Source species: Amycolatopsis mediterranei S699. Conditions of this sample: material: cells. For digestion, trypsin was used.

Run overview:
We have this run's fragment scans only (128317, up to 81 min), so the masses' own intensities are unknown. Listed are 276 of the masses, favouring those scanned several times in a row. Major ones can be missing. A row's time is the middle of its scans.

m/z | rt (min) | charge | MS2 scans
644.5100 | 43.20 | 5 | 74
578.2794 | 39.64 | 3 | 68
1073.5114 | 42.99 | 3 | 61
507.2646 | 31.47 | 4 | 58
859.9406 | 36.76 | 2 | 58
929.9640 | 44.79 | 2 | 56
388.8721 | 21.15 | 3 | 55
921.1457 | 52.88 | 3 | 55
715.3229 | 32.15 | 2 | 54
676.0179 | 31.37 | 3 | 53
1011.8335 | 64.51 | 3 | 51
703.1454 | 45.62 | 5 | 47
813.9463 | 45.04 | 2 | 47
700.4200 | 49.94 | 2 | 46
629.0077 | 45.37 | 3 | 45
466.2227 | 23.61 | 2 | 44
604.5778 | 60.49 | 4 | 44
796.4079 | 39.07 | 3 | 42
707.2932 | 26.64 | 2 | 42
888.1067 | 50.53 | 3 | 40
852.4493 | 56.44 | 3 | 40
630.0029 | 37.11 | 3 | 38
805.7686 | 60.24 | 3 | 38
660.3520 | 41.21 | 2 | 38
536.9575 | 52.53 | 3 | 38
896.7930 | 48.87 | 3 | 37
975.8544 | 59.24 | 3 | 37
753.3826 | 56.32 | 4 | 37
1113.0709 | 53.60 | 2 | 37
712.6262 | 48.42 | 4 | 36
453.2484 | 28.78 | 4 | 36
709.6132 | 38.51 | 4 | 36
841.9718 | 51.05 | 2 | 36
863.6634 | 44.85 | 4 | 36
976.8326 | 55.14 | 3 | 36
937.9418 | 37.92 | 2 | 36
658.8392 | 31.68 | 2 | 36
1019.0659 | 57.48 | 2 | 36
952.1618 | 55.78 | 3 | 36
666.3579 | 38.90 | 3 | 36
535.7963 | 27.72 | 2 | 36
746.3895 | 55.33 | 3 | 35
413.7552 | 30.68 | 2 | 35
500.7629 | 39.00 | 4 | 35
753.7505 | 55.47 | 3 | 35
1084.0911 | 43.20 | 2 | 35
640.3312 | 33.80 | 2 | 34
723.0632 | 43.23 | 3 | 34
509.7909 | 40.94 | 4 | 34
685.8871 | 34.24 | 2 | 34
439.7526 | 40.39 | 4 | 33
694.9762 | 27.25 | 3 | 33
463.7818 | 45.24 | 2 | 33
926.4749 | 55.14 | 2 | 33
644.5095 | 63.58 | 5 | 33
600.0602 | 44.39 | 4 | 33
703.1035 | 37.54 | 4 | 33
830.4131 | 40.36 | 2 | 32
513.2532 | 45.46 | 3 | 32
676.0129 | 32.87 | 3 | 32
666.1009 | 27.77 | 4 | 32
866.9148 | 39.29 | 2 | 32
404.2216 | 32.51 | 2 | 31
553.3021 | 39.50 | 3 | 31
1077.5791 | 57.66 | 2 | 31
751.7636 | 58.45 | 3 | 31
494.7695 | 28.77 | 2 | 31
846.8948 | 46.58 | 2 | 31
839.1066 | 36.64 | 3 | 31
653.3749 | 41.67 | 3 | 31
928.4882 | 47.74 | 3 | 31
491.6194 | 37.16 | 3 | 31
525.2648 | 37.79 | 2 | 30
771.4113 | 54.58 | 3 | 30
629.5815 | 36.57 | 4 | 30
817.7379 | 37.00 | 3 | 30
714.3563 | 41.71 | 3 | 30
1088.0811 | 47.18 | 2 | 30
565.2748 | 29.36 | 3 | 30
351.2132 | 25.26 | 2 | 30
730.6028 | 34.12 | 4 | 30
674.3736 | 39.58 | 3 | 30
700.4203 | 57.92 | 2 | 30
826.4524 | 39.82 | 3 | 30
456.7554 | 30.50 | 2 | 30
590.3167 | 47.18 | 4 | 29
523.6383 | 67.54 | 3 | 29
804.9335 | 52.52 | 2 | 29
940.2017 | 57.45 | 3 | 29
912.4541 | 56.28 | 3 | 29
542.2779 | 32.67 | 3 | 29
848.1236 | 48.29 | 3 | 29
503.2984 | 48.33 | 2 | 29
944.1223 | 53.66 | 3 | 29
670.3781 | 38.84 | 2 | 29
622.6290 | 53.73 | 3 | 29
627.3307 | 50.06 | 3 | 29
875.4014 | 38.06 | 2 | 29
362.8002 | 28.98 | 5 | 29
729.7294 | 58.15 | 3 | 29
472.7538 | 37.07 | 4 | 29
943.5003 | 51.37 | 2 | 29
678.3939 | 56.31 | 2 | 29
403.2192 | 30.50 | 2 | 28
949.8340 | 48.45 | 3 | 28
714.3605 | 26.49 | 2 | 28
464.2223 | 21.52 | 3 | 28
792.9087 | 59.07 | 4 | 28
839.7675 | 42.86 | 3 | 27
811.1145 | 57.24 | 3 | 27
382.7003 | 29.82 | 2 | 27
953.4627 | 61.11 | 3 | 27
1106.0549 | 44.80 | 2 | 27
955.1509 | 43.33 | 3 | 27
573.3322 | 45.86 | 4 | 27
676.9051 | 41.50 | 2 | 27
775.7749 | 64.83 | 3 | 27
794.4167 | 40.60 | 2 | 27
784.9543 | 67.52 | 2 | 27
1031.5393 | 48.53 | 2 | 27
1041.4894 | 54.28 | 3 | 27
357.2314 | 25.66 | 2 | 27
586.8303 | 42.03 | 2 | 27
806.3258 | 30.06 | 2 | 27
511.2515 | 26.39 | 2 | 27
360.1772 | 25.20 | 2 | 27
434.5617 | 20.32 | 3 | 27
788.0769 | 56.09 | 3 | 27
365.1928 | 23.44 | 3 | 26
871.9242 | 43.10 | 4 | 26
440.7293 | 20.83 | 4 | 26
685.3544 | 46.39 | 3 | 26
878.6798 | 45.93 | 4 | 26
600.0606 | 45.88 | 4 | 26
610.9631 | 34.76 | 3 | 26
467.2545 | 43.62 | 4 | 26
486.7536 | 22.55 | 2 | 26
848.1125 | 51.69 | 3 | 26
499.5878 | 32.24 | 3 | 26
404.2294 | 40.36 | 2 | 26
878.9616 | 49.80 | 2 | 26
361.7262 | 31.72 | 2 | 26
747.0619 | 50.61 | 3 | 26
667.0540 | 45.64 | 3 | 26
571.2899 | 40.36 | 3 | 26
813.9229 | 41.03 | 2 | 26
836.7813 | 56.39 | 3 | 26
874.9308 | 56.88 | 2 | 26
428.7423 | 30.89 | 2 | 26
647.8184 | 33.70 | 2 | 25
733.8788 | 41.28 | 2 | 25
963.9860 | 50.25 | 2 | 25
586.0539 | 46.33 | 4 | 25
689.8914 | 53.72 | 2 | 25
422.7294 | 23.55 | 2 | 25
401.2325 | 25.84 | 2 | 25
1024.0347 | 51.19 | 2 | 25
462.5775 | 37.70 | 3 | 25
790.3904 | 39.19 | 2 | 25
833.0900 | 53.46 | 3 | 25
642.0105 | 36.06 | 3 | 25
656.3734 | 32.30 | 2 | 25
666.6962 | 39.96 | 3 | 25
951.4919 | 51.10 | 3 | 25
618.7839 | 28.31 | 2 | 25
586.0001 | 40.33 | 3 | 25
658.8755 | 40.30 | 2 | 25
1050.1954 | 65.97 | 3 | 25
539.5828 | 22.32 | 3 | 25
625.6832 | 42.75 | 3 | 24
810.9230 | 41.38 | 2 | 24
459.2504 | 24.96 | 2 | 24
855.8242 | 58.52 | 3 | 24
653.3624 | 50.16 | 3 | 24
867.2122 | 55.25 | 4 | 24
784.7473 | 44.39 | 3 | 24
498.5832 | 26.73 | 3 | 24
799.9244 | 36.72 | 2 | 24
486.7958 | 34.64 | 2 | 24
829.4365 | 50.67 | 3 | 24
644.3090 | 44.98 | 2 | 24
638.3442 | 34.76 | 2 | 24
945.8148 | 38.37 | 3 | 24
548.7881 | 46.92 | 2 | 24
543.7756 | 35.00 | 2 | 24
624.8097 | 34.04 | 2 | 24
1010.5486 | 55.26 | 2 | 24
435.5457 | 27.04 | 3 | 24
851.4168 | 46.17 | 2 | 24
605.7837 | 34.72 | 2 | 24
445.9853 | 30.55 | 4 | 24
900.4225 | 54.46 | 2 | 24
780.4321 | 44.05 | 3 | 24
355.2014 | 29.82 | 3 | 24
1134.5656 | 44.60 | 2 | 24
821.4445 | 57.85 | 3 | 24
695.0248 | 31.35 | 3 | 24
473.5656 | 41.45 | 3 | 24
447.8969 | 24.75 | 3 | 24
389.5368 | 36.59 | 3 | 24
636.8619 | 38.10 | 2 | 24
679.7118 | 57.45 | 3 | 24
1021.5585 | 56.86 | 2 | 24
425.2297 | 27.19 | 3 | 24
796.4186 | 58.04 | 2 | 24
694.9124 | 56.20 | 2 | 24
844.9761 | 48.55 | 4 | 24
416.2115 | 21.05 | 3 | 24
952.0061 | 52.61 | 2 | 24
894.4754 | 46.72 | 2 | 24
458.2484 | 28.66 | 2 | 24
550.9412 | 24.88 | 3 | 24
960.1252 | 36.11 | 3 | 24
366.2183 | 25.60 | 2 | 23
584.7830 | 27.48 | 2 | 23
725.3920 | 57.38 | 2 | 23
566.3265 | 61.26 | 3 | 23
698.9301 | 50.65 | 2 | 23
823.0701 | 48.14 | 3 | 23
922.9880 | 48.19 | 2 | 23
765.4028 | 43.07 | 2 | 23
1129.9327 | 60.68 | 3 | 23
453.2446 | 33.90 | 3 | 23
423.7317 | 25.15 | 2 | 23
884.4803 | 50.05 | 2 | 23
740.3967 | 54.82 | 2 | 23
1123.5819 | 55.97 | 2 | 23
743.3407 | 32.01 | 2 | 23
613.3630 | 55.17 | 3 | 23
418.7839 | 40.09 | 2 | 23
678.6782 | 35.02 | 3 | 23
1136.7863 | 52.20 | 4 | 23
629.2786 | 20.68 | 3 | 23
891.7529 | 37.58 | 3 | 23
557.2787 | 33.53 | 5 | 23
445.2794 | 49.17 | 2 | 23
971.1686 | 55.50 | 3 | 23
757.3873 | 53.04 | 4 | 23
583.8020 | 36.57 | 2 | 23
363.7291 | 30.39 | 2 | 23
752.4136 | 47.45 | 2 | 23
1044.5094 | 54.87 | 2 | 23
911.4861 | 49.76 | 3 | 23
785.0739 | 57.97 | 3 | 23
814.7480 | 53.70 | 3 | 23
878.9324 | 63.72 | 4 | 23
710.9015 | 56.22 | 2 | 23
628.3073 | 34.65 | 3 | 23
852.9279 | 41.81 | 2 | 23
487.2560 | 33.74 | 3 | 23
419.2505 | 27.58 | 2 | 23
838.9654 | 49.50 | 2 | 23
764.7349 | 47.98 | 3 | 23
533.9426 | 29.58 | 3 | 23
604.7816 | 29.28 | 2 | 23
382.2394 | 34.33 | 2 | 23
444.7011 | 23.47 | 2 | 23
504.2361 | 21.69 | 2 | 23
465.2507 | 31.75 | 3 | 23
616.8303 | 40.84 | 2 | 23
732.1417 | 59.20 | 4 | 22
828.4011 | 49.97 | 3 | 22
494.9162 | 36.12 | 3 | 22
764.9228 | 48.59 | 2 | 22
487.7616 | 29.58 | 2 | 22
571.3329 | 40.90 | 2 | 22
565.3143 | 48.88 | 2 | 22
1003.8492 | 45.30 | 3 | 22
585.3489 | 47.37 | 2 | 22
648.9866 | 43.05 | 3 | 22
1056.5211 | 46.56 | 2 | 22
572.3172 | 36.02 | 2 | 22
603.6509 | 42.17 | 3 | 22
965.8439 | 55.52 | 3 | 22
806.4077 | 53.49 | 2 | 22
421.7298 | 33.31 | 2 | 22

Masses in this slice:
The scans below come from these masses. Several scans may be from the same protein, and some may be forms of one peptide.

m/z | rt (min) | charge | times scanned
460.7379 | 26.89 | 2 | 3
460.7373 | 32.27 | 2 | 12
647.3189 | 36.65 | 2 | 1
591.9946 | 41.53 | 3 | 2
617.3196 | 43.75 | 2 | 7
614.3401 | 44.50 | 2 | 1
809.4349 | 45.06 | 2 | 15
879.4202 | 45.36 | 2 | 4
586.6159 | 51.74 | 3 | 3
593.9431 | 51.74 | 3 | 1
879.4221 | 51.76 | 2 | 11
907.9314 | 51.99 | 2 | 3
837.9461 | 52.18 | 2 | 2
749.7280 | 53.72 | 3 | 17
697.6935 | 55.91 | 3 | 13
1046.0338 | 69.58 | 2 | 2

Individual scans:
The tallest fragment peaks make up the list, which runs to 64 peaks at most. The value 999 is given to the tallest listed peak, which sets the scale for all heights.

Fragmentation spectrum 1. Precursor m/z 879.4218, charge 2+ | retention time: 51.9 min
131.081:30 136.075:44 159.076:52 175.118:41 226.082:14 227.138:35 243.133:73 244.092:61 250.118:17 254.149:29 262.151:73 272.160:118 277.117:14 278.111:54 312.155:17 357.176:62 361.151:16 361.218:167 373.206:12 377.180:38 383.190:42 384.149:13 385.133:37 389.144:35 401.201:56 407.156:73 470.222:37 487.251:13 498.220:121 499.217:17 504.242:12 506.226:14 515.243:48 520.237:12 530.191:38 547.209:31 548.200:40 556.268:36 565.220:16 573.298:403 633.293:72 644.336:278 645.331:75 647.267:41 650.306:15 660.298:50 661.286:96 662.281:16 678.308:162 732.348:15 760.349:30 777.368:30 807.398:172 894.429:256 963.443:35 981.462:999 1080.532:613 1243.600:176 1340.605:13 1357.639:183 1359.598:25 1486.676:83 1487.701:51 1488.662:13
What each peak is: a2 (131.081), imm. Y (136.075), b2 (159.076), y1 (175.118), internal EN-H2O (226.082), internal IE (243.133), internal EN (244.092), internal NY-CO (250.118), b3-H2O (254.149), y2 (262.151), b3 (272.160), internal NY (278.111), internal PDV (312.155), internal IEN (357.176), y3 (361.218), a4 (373.206), internal NYV (377.180), b4-H2O (383.190), internal ENY-H2O (389.144), b4 (401.201), internal ENY (407.156), a5 (487.251), b5-NH3 (498.220), internal ENYV (506.226), b5 (515.243), internal IENY (520.237), y5-NH3 (556.268), y5 (573.298), y6 (644.336), b6-H2O (660.298), b6-NH3 (661.286), b6 (678.308), b7-NH3 (760.349), b7 (777.368), y7 (807.398), y8 (894.429), y9-H2O (963.443), y9 (981.462), y10 (1080.532), y11 (1243.600), y12-NH3 (1340.605), y12 (1357.639), y13 (1486.676)
Match: SAIENYVSSYAPDVSR
Certainty: almost certain

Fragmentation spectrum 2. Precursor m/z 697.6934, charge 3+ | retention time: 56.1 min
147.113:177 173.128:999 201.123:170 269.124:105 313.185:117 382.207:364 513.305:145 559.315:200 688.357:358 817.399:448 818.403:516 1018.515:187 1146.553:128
What each peak is: y1 (147.113), a2 (173.128), b2 (201.123), internal IGAA (313.185), b5-H2O (382.207), b6 (513.305), y5 (559.315), y6 (688.357), y7 (817.399), y10 (1146.553)
Match: SIGAAILGDFESIEEGQQVK
Certainty: highly likely

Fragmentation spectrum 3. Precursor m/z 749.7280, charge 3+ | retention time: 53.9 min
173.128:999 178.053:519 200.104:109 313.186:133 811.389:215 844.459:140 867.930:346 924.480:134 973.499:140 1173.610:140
What each peak is: a2 (173.128), internal IGAA (313.186), y14^2 (811.389), y7 (844.459), y15^2 (867.930), y16^2 (924.480), y8 (973.499), y10 (1173.610)
Match: SIGAAILGDFESIEEGQQVKR
Certainty: highly likely

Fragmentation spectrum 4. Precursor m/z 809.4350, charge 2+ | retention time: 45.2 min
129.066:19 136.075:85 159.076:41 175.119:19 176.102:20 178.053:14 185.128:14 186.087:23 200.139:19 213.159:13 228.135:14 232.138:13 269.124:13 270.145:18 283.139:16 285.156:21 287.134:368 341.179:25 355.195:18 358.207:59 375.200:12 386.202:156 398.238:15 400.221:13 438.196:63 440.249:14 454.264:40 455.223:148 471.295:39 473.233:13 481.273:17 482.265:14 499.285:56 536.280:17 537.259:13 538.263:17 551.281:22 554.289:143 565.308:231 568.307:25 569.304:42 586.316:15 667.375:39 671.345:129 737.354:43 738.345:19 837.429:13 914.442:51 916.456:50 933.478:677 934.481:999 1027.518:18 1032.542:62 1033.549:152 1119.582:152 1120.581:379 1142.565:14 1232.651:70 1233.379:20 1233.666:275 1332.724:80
What each peak is: imm. Y (136.075), b2 (159.076), y1 (175.119), internal GQ (186.087), internal QV-CO (200.139), internal VL (213.159), internal QV (228.135), y2 (232.138), b3-H2O (269.124), internal GQV (285.156), b3 (287.134), a4 (358.207), b4 (386.202), internal GQVL (398.238), a5 (471.295), b5-H2O (481.273), b5-NH3 (482.265), b5 (499.285), y11-H2O^2 (551.281), y5 (565.308), b6-H2O (568.307), b6 (586.316), b7-H2O (667.375), y7 (737.354), y9-NH3 (916.456), y9 (933.478), y10 (1032.542), y11 (1119.582), y12 (1232.651)
Match: TGQVLSVPVGDGYLGR
Certainty: almost certain

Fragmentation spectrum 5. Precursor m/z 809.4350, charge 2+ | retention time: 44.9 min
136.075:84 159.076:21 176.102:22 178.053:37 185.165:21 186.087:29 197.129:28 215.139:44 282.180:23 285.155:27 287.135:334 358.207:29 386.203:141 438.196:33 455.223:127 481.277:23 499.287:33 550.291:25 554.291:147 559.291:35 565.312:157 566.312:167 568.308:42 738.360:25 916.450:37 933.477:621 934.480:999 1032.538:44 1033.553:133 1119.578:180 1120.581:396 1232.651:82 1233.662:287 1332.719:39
Same precursor as scan 4 and at about the same time. Recurring here: that scan's b3, b4, b5, y5, y9, y10, y11 and y12.
What each peak is: imm. Y (136.075), b2 (159.076), internal GQ (186.087), internal VP (197.129), internal GQV (285.155), b3 (287.135), a4 (358.207), b4 (386.203), b5-H2O (481.277), b5 (499.287), y5 (565.312), b6-H2O (568.308), y9-NH3 (916.450), y9 (933.477), y10 (1032.538), y11 (1119.578), y12 (1232.651)
Match: TGQVLSVPVGDGYLGR
Certainty: highly likely

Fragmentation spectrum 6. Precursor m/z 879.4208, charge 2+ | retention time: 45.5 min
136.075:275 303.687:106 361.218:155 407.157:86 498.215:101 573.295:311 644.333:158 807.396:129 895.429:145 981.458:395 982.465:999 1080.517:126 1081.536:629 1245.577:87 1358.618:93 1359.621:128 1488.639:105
The same precursor as scan 1, but 6 min earlier. Recurring here: scan 1's y3, y5, y6, y7, y9 and y10.
What each peak is: imm. Y (136.075), y3 (361.218), internal ENY (407.157), b5-NH3 (498.215), y5 (573.295), y6 (644.333), y7 (807.396), y9 (981.458), y10 (1080.517)
Match: SAIENYVSSYAPDVSR
Certainty: highly likely

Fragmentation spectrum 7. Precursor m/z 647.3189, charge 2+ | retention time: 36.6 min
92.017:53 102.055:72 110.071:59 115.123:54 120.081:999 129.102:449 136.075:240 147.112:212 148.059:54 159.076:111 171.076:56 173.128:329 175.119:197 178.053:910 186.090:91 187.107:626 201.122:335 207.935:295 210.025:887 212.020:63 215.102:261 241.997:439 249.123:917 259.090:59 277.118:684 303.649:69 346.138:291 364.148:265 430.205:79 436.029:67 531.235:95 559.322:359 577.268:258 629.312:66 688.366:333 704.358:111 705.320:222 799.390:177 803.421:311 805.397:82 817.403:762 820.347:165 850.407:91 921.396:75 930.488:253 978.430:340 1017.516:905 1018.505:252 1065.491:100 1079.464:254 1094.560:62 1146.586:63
Relative to scan 2, this peptide measures about 797.44 Da lighter. Shared peaks include scan 2's y1, y5, y6 and y7.
What each peak is: imm. E (102.055), imm. F (120.081), y1-H2O (129.102), y1 (147.112), internal SI-CO (173.128), internal SI (201.122), a2 (249.123), internal EE (259.090), b2 (277.118), b3-H2O (346.138), b3 (364.148), y5 (559.322), y6 (688.366), y7-H2O (799.390), y7 (817.403), y8 (930.488), y9 (1017.516)
Match: FESIEEGQQVK
Certainty: almost certain

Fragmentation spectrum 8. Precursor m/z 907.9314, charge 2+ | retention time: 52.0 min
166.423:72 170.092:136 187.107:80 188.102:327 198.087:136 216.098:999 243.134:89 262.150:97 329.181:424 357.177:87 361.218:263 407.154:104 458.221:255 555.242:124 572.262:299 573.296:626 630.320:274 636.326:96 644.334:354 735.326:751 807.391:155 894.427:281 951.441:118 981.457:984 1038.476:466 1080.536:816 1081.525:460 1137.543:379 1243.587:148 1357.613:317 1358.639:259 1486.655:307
Relative to scan 1, the neutral mass is about 57.02 Da heavier. The peaks in common include scan 1's y6, y7, y8, y9, y10, y11, y12 and y13. Moved by the same mass: scan 1's b2 to 216.098, b3 to 329.181, b4 to 458.221, b5 to 572.262, b6 to 735.326.
What each peak is: internal VS (187.107), a2 (188.102), b2-H2O (198.087), b2 (216.098), internal IE (243.134), y2 (262.150), b3 (329.181), internal IEN (357.177), y3 (361.218), internal ENY (407.154), b4 (458.221), b5-NH3 (555.242), b5 (572.262), y5 (573.296), y6 (644.334), b6 (735.326), y7 (807.391), y8 (894.427), y9 (981.457), y10 (1080.536), y11 (1243.587), y12 (1357.613), y13 (1486.655)
Match: (cam)-SAIENYVSSYAPDVSR
Certainty: more likely than not

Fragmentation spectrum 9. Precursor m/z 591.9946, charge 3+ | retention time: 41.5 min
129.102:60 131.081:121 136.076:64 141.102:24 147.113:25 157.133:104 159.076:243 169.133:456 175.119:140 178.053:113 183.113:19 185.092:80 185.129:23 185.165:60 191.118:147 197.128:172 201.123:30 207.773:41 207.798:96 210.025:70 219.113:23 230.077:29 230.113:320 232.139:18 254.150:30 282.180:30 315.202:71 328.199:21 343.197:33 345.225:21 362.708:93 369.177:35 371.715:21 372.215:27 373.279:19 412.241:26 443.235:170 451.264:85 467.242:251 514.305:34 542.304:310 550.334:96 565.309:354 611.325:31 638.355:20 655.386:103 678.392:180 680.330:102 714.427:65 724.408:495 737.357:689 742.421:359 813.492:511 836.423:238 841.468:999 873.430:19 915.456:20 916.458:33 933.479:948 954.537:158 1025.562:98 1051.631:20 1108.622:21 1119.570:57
Against scan 4, this peptide measures about 156.11 Da heavier. Shared peaks include that scan's y1, y2, y5, y7, y9 and y11. Moved by the same mass: scan 4's b3 to 443.235 (b4 here), b4 to 542.304 (b5 here), b5 to 655.386 (b6 here), b6 to 742.421 (b7 here).
What each peak is: internal TG-CO (131.081), imm. Y (136.076), internal TG (159.076), internal VP-CO (169.133), y1 (175.119), internal LS-H2O (183.113), internal VP (197.128), internal LS (201.123), internal GDG (230.077), y2 (232.139), internal PVG (254.150), b6^2 (328.199), y3 (345.225), b7-H2O^2 (362.708), y7^2 (369.177), b7^2 (371.715), b8-H2O^2 (412.241), b4 (443.235), y9^2 (467.242), a5 (514.305), b5 (542.304), y5 (565.309), b6-NH3 (638.355), b6 (655.386), y6 (680.330), a7 (714.427), b7-H2O (724.408), y7 (737.357), b7 (742.421), y8 (836.423), y9-H2O (915.456), y9-NH3 (916.458), y9 (933.479), y11 (1119.570)
Match: RTGQVLSVPVGDGYLGR
Certainty: almost certain

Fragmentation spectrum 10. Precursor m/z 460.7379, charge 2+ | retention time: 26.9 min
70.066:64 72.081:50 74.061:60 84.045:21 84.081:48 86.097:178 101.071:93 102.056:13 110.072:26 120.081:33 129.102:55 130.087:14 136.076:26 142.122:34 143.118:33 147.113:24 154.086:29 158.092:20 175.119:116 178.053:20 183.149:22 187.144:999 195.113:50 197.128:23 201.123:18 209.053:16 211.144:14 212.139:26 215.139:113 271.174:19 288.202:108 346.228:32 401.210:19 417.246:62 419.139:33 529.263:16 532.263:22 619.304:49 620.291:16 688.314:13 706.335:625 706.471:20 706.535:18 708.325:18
What each peak is: a1 (74.061), imm. E-H2O (84.045), imm. L/I (86.097), imm. E (102.056), y1-NH3 (158.092), y1 (175.119), a2 (187.144), b2-H2O (197.128), internal IS (201.123), b2 (215.139), y2-NH3 (271.174), y2 (288.202), y7-H2O^2 (401.210), y3 (417.246), internal SSDE (419.139), y5 (619.304), y6 (706.335)
Match: TISSDEIR
Certainty: almost certain

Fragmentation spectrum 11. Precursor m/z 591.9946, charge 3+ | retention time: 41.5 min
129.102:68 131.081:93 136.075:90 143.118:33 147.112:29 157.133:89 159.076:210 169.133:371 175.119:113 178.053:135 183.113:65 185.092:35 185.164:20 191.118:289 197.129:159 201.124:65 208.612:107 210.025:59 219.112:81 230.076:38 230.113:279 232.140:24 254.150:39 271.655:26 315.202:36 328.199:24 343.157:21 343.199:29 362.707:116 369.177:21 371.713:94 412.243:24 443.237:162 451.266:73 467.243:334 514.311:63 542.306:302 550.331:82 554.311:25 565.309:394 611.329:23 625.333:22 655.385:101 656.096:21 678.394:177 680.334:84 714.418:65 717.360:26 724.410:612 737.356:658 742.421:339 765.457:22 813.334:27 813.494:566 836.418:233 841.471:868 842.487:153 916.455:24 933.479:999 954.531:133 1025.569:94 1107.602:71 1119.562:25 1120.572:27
Same precursor as scan 9 and at about the same time. Recurring here: that scan's y5, y6, y7, y7^2, y8, y9, y9^2 and y11.
What each peak is: internal TG-CO (131.081), imm. Y (136.075), internal TG (159.076), internal VP-CO (169.133), y1 (175.119), internal LS-H2O (183.113), internal VP (197.129), internal LS (201.124), internal GDG (230.076), y2 (232.140), internal PVG (254.150), b5^2 (271.655), b6^2 (328.199), b7-H2O^2 (362.707), y7^2 (369.177), b7^2 (371.713), b8-H2O^2 (412.243), b4 (443.237), y9^2 (467.243), a5 (514.311), b5 (542.306), y5 (565.309), b13-NH3^2 (625.333), b6 (655.385), y6 (680.334), b7-H2O (724.410), y7 (737.356), b7 (742.421), y8 (836.418), y9-NH3 (916.455), y9 (933.479), y11 (1119.562), y11 isotope (1120.572)
Match: RTGQVLSVPVGDGYLGR
Certainty: almost certain

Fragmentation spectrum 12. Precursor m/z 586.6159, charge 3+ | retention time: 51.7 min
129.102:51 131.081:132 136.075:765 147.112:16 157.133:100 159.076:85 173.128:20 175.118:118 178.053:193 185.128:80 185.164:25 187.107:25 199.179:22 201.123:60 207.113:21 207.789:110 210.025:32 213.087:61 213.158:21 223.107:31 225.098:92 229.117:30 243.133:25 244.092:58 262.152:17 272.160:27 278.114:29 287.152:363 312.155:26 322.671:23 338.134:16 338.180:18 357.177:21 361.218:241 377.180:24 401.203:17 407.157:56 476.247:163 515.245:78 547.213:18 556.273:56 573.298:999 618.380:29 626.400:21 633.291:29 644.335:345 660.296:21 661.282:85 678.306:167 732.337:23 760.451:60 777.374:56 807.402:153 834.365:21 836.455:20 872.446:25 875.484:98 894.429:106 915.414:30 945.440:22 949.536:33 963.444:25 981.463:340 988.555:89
The same neutral mass as scan 6, at another charge, but 6 min later. Recurring here: that scan's y3, y5, y6, y7 and y9.
What each peak is: a2 (131.081), imm. Y (136.075), internal AI-CO (157.133), b2 (159.076), y1 (175.118), internal AI (185.128), internal VS (187.107), internal PD (213.087), internal IE (243.133), internal EN (244.092), y2 (262.152), b3 (272.160), internal NY (278.114), y5^2 (287.152), internal PDV (312.155), y6^2 (322.671), internal SSY (338.134), internal IEN (357.177), y3 (361.218), internal NYV (377.180), b4 (401.203), internal ENY (407.157), y4 (476.247), b5 (515.245), y5-NH3 (556.273), y5 (573.298), y6 (644.335), b6-H2O (660.296), b6-NH3 (661.282), b6 (678.306), b7 (777.374), y7 (807.402), y8 (894.429), y9-H2O (963.444), y9 (981.463)
Match: SAIENYVSSYAPDVSR
Certainty: almost certain

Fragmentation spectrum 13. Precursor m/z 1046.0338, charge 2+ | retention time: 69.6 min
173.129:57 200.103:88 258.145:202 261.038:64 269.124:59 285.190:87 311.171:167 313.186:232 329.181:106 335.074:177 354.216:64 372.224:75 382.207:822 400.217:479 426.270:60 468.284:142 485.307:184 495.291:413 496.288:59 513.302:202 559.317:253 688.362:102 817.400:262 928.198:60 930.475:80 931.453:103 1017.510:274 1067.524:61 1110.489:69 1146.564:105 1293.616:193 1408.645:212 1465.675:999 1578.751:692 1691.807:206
Same neutral mass as scan 2, in a different charge state, but 14 min later. Shared peaks include that scan's b6, y5, y6, y7 and y10.
What each peak is: a2 (173.129), internal GAA (200.103), b3 (258.145), b4-H2O (311.171), internal IGAA (313.186), b4 (329.181), a5 (372.224), b5-H2O (382.207), b5 (400.217), a6 (485.307), b6-H2O (495.291), b6 (513.302), y5 (559.317), y6 (688.362), y7 (817.400), y8 (930.475), y9 (1017.510), y10 (1146.564), y11 (1293.616), y12 (1408.645), y13 (1465.675), y14 (1578.751), y15 (1691.807)
Match: SIGAAILGDFESIEEGQQVK
Certainty: almost certain

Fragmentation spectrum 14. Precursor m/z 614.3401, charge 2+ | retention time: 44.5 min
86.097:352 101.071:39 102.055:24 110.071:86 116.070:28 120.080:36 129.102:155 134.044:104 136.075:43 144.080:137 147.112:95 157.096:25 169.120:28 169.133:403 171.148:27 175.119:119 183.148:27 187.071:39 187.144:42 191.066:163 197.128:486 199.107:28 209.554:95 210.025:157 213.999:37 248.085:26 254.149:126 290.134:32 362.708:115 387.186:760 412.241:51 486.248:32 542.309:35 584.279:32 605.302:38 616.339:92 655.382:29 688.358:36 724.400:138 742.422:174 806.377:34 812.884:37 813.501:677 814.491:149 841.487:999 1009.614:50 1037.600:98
Compared with scan 9, the neutral mass is about 546.30 Da lighter. Shared peaks include scan 9's b5, b6 and b7. Shifted by that mass: that scan's y7 to 191.066 (y2 here), y8 to 290.134 (y3 here), y9 to 387.186 (y4 here).
What each peak is: imm. L/I (86.097), imm. Q (101.071), internal VG-CO (129.102), y1 (134.044), internal VG (157.096), internal VP-CO (169.133), y2 (191.066), internal VP (197.128), internal PVG (254.149), y3 (290.134), b7-H2O^2 (362.708), y4 (387.186), b8-H2O^2 (412.241), y5 (486.248), b5 (542.309), b6 (655.382), b7-H2O (724.400), b7 (742.422), b8 (841.487), a10 (1009.614), b10 (1037.600)
Match: RTGQVLSVPVGD
Certainty: almost certain

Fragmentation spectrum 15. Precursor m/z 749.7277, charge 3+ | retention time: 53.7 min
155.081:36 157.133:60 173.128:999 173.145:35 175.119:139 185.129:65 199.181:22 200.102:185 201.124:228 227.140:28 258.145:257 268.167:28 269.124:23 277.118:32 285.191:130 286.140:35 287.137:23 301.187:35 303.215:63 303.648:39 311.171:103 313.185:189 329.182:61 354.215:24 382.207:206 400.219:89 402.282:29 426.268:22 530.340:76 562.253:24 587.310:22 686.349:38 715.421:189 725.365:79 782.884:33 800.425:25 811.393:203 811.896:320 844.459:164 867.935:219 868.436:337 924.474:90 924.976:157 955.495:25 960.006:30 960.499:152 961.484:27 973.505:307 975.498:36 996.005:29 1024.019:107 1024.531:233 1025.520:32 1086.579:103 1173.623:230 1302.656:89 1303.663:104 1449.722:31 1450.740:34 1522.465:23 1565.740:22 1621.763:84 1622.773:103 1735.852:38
The same precursor as scan 3 and at about the same time. The peaks in common include scan 3's y7, y8, y10, y14^2, y15^2 and y16^2.
What each peak is: internal AI-CO (157.133), a2 (173.128), y1 (175.119), internal AI (185.129), internal GAA (200.102), b2 (201.124), b3 (258.145), internal FE (277.118), internal LGD (286.140), a4 (301.187), y2 (303.215), b4-H2O (311.171), internal IGAA (313.185), b4 (329.182), b5-H2O (382.207), b5 (400.219), y3 (402.282), y4 (530.340), y10^2 (587.310), y6 (715.421), y12^2 (725.365), y13^2 (782.884), y14^2 (811.393), y14^2 isotope (811.896), y7 (844.459), y15^2 (867.935), y15^2 isotope (868.436), y16^2 (924.474), y16^2 isotope (924.976), y8-H2O (955.495), y17^2 (960.006), y8 (973.505), y19^2 (1024.019), y9 (1086.579), y10 (1173.623), y11 (1302.656), y11 isotope (1303.663), y12 (1449.722), y14 (1621.763), y14 isotope (1622.773)
Match: SIGAAILGDFESIEEGQQVKR
Certainty: almost certain

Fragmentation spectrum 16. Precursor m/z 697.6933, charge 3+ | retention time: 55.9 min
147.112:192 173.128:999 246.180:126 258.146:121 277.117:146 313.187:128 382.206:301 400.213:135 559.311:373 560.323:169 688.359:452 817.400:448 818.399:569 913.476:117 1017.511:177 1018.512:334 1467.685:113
The same precursor as scan 2 and at about the same time. Shared peaks include that scan's y1, y5, y6 and y7.
What each peak is: y1 (147.112), a2 (173.128), y2 (246.180), b3 (258.146), internal FE (277.117), internal IGAA (313.187), b5-H2O (382.206), b5 (400.213), y5 (559.311), y6 (688.359), y7 (817.400), y9 (1017.511)
Match: SIGAAILGDFESIEEGQQVK
Certainty: highly likely

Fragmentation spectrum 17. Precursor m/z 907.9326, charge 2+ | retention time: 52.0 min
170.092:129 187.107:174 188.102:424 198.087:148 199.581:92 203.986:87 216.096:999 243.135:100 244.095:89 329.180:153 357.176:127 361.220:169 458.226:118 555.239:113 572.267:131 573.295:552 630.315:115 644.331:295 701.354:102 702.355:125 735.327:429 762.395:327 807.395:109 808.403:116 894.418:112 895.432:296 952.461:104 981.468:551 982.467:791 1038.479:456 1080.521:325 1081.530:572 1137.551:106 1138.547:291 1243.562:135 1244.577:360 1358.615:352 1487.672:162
Against scan 1, this peptide measures about 57.02 Da heavier. Shared peaks include that scan's y3, y5, y6, y7, y8, y9 and y10. Shifted by that mass: that scan's b2 to 216.096, b3 to 329.180, b4 to 458.226, b5 to 572.267, b6 to 735.327.
What each peak is: internal VS (187.107), a2 (188.102), b2-H2O (198.087), b2 (216.096), internal IE (243.135), b3 (329.180), internal IEN (357.176), y3 (361.220), b4 (458.226), b5-NH3 (555.239), b5 (572.267), y5 (573.295), y6 (644.331), b6 (735.327), y7 (807.395), y8 (894.418), y9 (981.468), y10 (1080.521)
Match: (cam)-SAIENYVSSYAPDVSR
Certainty: more likely than not

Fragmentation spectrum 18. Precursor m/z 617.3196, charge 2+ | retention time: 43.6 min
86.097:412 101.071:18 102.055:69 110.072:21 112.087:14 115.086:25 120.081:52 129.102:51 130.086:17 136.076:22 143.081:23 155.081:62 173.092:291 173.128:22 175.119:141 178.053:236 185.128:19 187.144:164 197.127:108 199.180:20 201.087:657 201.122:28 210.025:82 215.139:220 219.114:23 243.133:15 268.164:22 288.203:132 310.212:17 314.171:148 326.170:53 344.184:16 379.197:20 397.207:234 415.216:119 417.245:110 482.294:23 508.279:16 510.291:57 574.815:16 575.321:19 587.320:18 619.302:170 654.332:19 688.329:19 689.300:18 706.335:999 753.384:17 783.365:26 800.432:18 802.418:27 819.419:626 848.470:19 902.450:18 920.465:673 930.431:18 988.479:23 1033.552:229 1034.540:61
Compared with scan 10, the neutral mass is about 313.16 Da heavier. The peaks in common include scan 10's y1, y2, y3, y5 and y6.
What each peak is: imm. L/I (86.097), imm. E (102.055), imm. R-NH3 (112.087), a2 (173.092), internal IS-CO (173.128), y1 (175.119), internal LT-CO (187.144), internal LT-H2O (197.127), b2 (201.087), internal IS (201.122), internal LT (215.139), internal EL (243.133), y2 (288.203), b3 (314.171), internal ELT-H2O (326.170), internal ELT (344.184), b4-H2O (397.207), b4 (415.216), y3 (417.245), y9-H2O^2 (508.279), b5-H2O (510.291), y5 (619.302), y6-H2O (688.329), y6 (706.335), y7 (819.419), y8-H2O (902.450), y8 (920.465), y9 (1033.552)
Match: AELTISSDEIR
Certainty: almost certain

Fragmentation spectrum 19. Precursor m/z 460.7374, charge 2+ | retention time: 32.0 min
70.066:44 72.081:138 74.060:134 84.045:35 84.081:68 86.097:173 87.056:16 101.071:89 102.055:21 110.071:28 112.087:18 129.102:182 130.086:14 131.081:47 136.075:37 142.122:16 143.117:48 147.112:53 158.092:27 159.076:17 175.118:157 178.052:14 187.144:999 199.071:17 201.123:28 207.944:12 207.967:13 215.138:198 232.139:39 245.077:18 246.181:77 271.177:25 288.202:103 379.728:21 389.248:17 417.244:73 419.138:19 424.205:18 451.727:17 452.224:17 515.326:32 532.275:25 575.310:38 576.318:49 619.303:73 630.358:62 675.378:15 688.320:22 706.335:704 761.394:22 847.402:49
Same precursor as scan 10, but 5 min later. The peaks in common include scan 10's b2, y1, y2, y3, y5 and y6.
What each peak is: a1 (74.060), imm. E-H2O (84.045), imm. L/I (86.097), imm. E (102.055), imm. R-NH3 (112.087), y1-NH3 (158.092), y1 (175.118), a2 (187.144), internal IS (201.123), b2 (215.138), internal DE (245.077), y2-NH3 (271.177), y2 (288.202), y3 (417.244), internal SSDE (419.138), prec-H2O^2 (451.727), prec-NH3^2 (452.224), y4 (532.275), y5 (619.303), y6-H2O (688.320), y6 (706.335)
Match: TISSDEIR
Certainty: almost certain

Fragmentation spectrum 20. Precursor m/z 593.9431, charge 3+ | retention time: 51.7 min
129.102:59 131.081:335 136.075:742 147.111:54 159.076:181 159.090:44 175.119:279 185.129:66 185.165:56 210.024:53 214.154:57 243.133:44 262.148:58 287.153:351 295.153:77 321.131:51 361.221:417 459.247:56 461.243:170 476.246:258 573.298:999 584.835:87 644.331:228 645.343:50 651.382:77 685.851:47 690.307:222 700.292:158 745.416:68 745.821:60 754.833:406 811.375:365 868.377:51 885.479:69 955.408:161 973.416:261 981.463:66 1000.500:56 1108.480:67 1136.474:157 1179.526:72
Against scan 1, this peptide measures about 21.98 Da heavier. Recurring here: scan 1's b2, y1, y2, y3, y5, y6 and y9. Moved by the same mass: scan 1's b6 to 700.292.
What each peak is: a2 (131.081), imm. Y (136.075), b2 (159.076), y1 (175.119), internal AI (185.129), y2 (262.148), y5^2 (287.153), y3 (361.221), y4 (476.246), y5 (573.298), y6 (644.331), b6 (700.292), y13-H2O^2 (745.821), y13^2 (754.833), y14^2 (811.375), b8-H2O (868.377), b9-H2O (955.408), b9 (973.416), y9 (981.463), b10 (1136.474)
Match: SAIENYVSSYAPDVSR plus a sodium ion in place of a proton (+21.982 Da), site not determined
Certainty: highly likely

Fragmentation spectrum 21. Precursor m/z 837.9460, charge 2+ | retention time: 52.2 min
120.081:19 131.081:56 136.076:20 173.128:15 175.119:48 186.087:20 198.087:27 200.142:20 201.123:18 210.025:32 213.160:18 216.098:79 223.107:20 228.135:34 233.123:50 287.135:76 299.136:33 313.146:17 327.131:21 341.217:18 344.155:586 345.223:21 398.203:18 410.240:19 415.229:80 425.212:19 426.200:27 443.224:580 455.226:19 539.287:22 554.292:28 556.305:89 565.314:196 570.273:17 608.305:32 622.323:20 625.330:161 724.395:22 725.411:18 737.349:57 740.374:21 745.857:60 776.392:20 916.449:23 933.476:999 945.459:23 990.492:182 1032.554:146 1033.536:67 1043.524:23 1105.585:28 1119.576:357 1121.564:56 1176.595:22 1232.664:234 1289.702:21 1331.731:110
Compared with scan 4, this peptide measures about 57.02 Da heavier. Recurring here: scan 4's y1, y5, y7, y9, y10, y11 and y12. Shifted by that mass: scan 4's b2 to 216.098, b3 to 344.155, b4 to 443.224, b5 to 556.305.
What each peak is: a1 (131.081), imm. Y (136.076), internal LS-CO (173.128), y1 (175.119), internal GQ (186.087), b2-H2O (198.087), internal LS (201.123), internal VL (213.160), b2 (216.098), internal QV (228.135), b3-NH3 (327.131), internal QVL (341.217), b3 (344.155), y3 (345.223), a4 (415.229), b4-H2O (425.212), b4-NH3 (426.200), b4 (443.224), b5-NH3 (539.287), b5 (556.305), y5 (565.314), b6-H2O (625.330), b7-H2O (724.395), y7 (737.349), y9-NH3 (916.449), y9 (933.476), y10 (1032.554), y11 (1119.576), y12 (1232.664), y13 (1331.731)
Match: (cam)-TGQVLSVPVGDGYLGR
Certainty: more likely than not

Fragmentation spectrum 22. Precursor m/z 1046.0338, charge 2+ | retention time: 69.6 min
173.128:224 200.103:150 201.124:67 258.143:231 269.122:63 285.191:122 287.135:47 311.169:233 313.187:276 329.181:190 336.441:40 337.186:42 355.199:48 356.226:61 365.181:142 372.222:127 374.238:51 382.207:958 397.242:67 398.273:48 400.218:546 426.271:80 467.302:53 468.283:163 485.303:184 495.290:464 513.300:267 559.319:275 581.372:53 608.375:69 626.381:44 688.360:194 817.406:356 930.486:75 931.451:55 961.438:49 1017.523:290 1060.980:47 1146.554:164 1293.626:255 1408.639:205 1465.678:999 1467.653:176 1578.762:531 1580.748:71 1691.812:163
Same precursor as scan 13 and at about the same time. Recurring here: that scan's y7, y8, y9, y10, y11, y12, y13 and y14.
What each peak is: a2 (173.128), internal GAA (200.103), b2 (201.124), b3 (258.143), b4-H2O (311.169), internal IGAA (313.187), b4 (329.181), y3-H2O (356.226), a5 (372.222), y3 (374.238), b5-H2O (382.207), b5 (400.218), a6 (485.303), b6-H2O (495.290), b6 (513.300), y5 (559.319), b7-H2O (608.375), b7 (626.381), y6 (688.360), y7 (817.406), y8 (930.486), y9 (1017.523), y10 (1146.554), y11 (1293.626), y12 (1408.639), y13 (1465.678), y14 (1578.762)
Match: SIGAAILGDFESIEEGQQVK
Certainty: almost certain

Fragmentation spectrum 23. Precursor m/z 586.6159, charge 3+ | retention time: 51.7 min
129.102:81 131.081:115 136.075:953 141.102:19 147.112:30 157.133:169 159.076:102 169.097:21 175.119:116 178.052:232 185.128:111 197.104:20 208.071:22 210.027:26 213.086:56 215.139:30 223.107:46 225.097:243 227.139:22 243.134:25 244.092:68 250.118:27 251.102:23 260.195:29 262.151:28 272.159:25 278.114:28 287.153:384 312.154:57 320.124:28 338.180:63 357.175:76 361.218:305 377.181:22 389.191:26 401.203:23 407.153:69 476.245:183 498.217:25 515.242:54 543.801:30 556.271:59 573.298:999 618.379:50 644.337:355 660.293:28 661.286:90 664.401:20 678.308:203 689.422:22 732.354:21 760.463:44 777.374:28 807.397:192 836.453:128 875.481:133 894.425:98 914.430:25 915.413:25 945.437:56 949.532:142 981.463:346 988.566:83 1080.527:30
Same precursor as scan 12 and at about the same time. Recurring here: scan 12's y3, y4, y5, y5^2, y6, y7, y8 and y9.
What each peak is: a2 (131.081), imm. Y (136.075), internal AP-CO (141.102), b2 (159.076), internal AP (169.097), y1 (175.119), internal PD (213.086), internal IE-CO (215.139), internal SY-CO (223.107), internal IE (243.134), internal EN (244.092), internal NY-CO (250.118), internal SY (251.102), y2 (262.151), b3 (272.159), internal NY (278.114), y5^2 (287.153), internal PDV (312.154), internal IEN (357.175), y3 (361.218), internal NYV (377.181), b4 (401.203), internal ENY (407.153), y4 (476.245), b5-NH3 (498.217), b5 (515.242), y5-NH3 (556.271), y5 (573.298), y6 (644.337), b6-H2O (660.293), b6-NH3 (661.286), b6 (678.308), b7 (777.374), y7 (807.397), y8 (894.425), y9 (981.463), y10 (1080.527)
Match: SAIENYVSSYAPDVSR
Certainty: almost certain
Likely also present: ALLDAAGVTLTK (2+, m/z 586.85): y1 (147.112), b2 (185.128), y6 (618.379), y7 (689.422), y9 (875.481), y10 (988.566)

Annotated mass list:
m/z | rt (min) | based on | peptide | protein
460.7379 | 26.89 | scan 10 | TISSDEIR | atpA
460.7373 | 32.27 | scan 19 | TISSDEIR | atpA
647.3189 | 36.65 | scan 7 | FESIEEGQQVK | atpA
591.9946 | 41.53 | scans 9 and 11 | RTGQVLSVPVGDGYLGR | atpA
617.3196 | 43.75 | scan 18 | AELTISSDEIR | atpA
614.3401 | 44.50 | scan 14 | RTGQVLSVPVGD | atpA
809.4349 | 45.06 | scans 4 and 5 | TGQVLSVPVGDGYLGR | atpA
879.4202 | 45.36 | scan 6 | SAIENYVSSYAPDVSR | atpA
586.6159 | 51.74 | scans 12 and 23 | SAIENYVSSYAPDVSR | atpA
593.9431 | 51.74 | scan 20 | SAIENYVSSYAPDVSR + a sodium ion in place of a proton (+21.982 Da) (site open) | atpA
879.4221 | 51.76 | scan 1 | SAIENYVSSYAPDVSR | atpA
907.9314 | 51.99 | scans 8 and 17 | (cam)-SAIENYVSSYAPDVSR (uncertain) | atpA, if the peptide is right
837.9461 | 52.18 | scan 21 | (cam)-TGQVLSVPVGDGYLGR (uncertain) | atpA, if the peptide is right
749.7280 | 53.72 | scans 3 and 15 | SIGAAILGDFESIEEGQQVKR | atpA
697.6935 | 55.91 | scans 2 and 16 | SIGAAILGDFESIEEGQQVK | atpA
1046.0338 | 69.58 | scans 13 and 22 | SIGAAILGDFESIEEGQQVK | atpA

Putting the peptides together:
- Scans 1, 2, 3, 4, 5, 6, 7, 9, 10, 11, 12, 13, 14, 15, 16, 18, 19, 20, 22 and 23: 9 peptides of ATP synthase subunit alpha (atpA, A0A9R0P570). These scans cover residues 2-28 and 73-109 of its 546 residues. Scans 8, 17 and 21 may belong here too.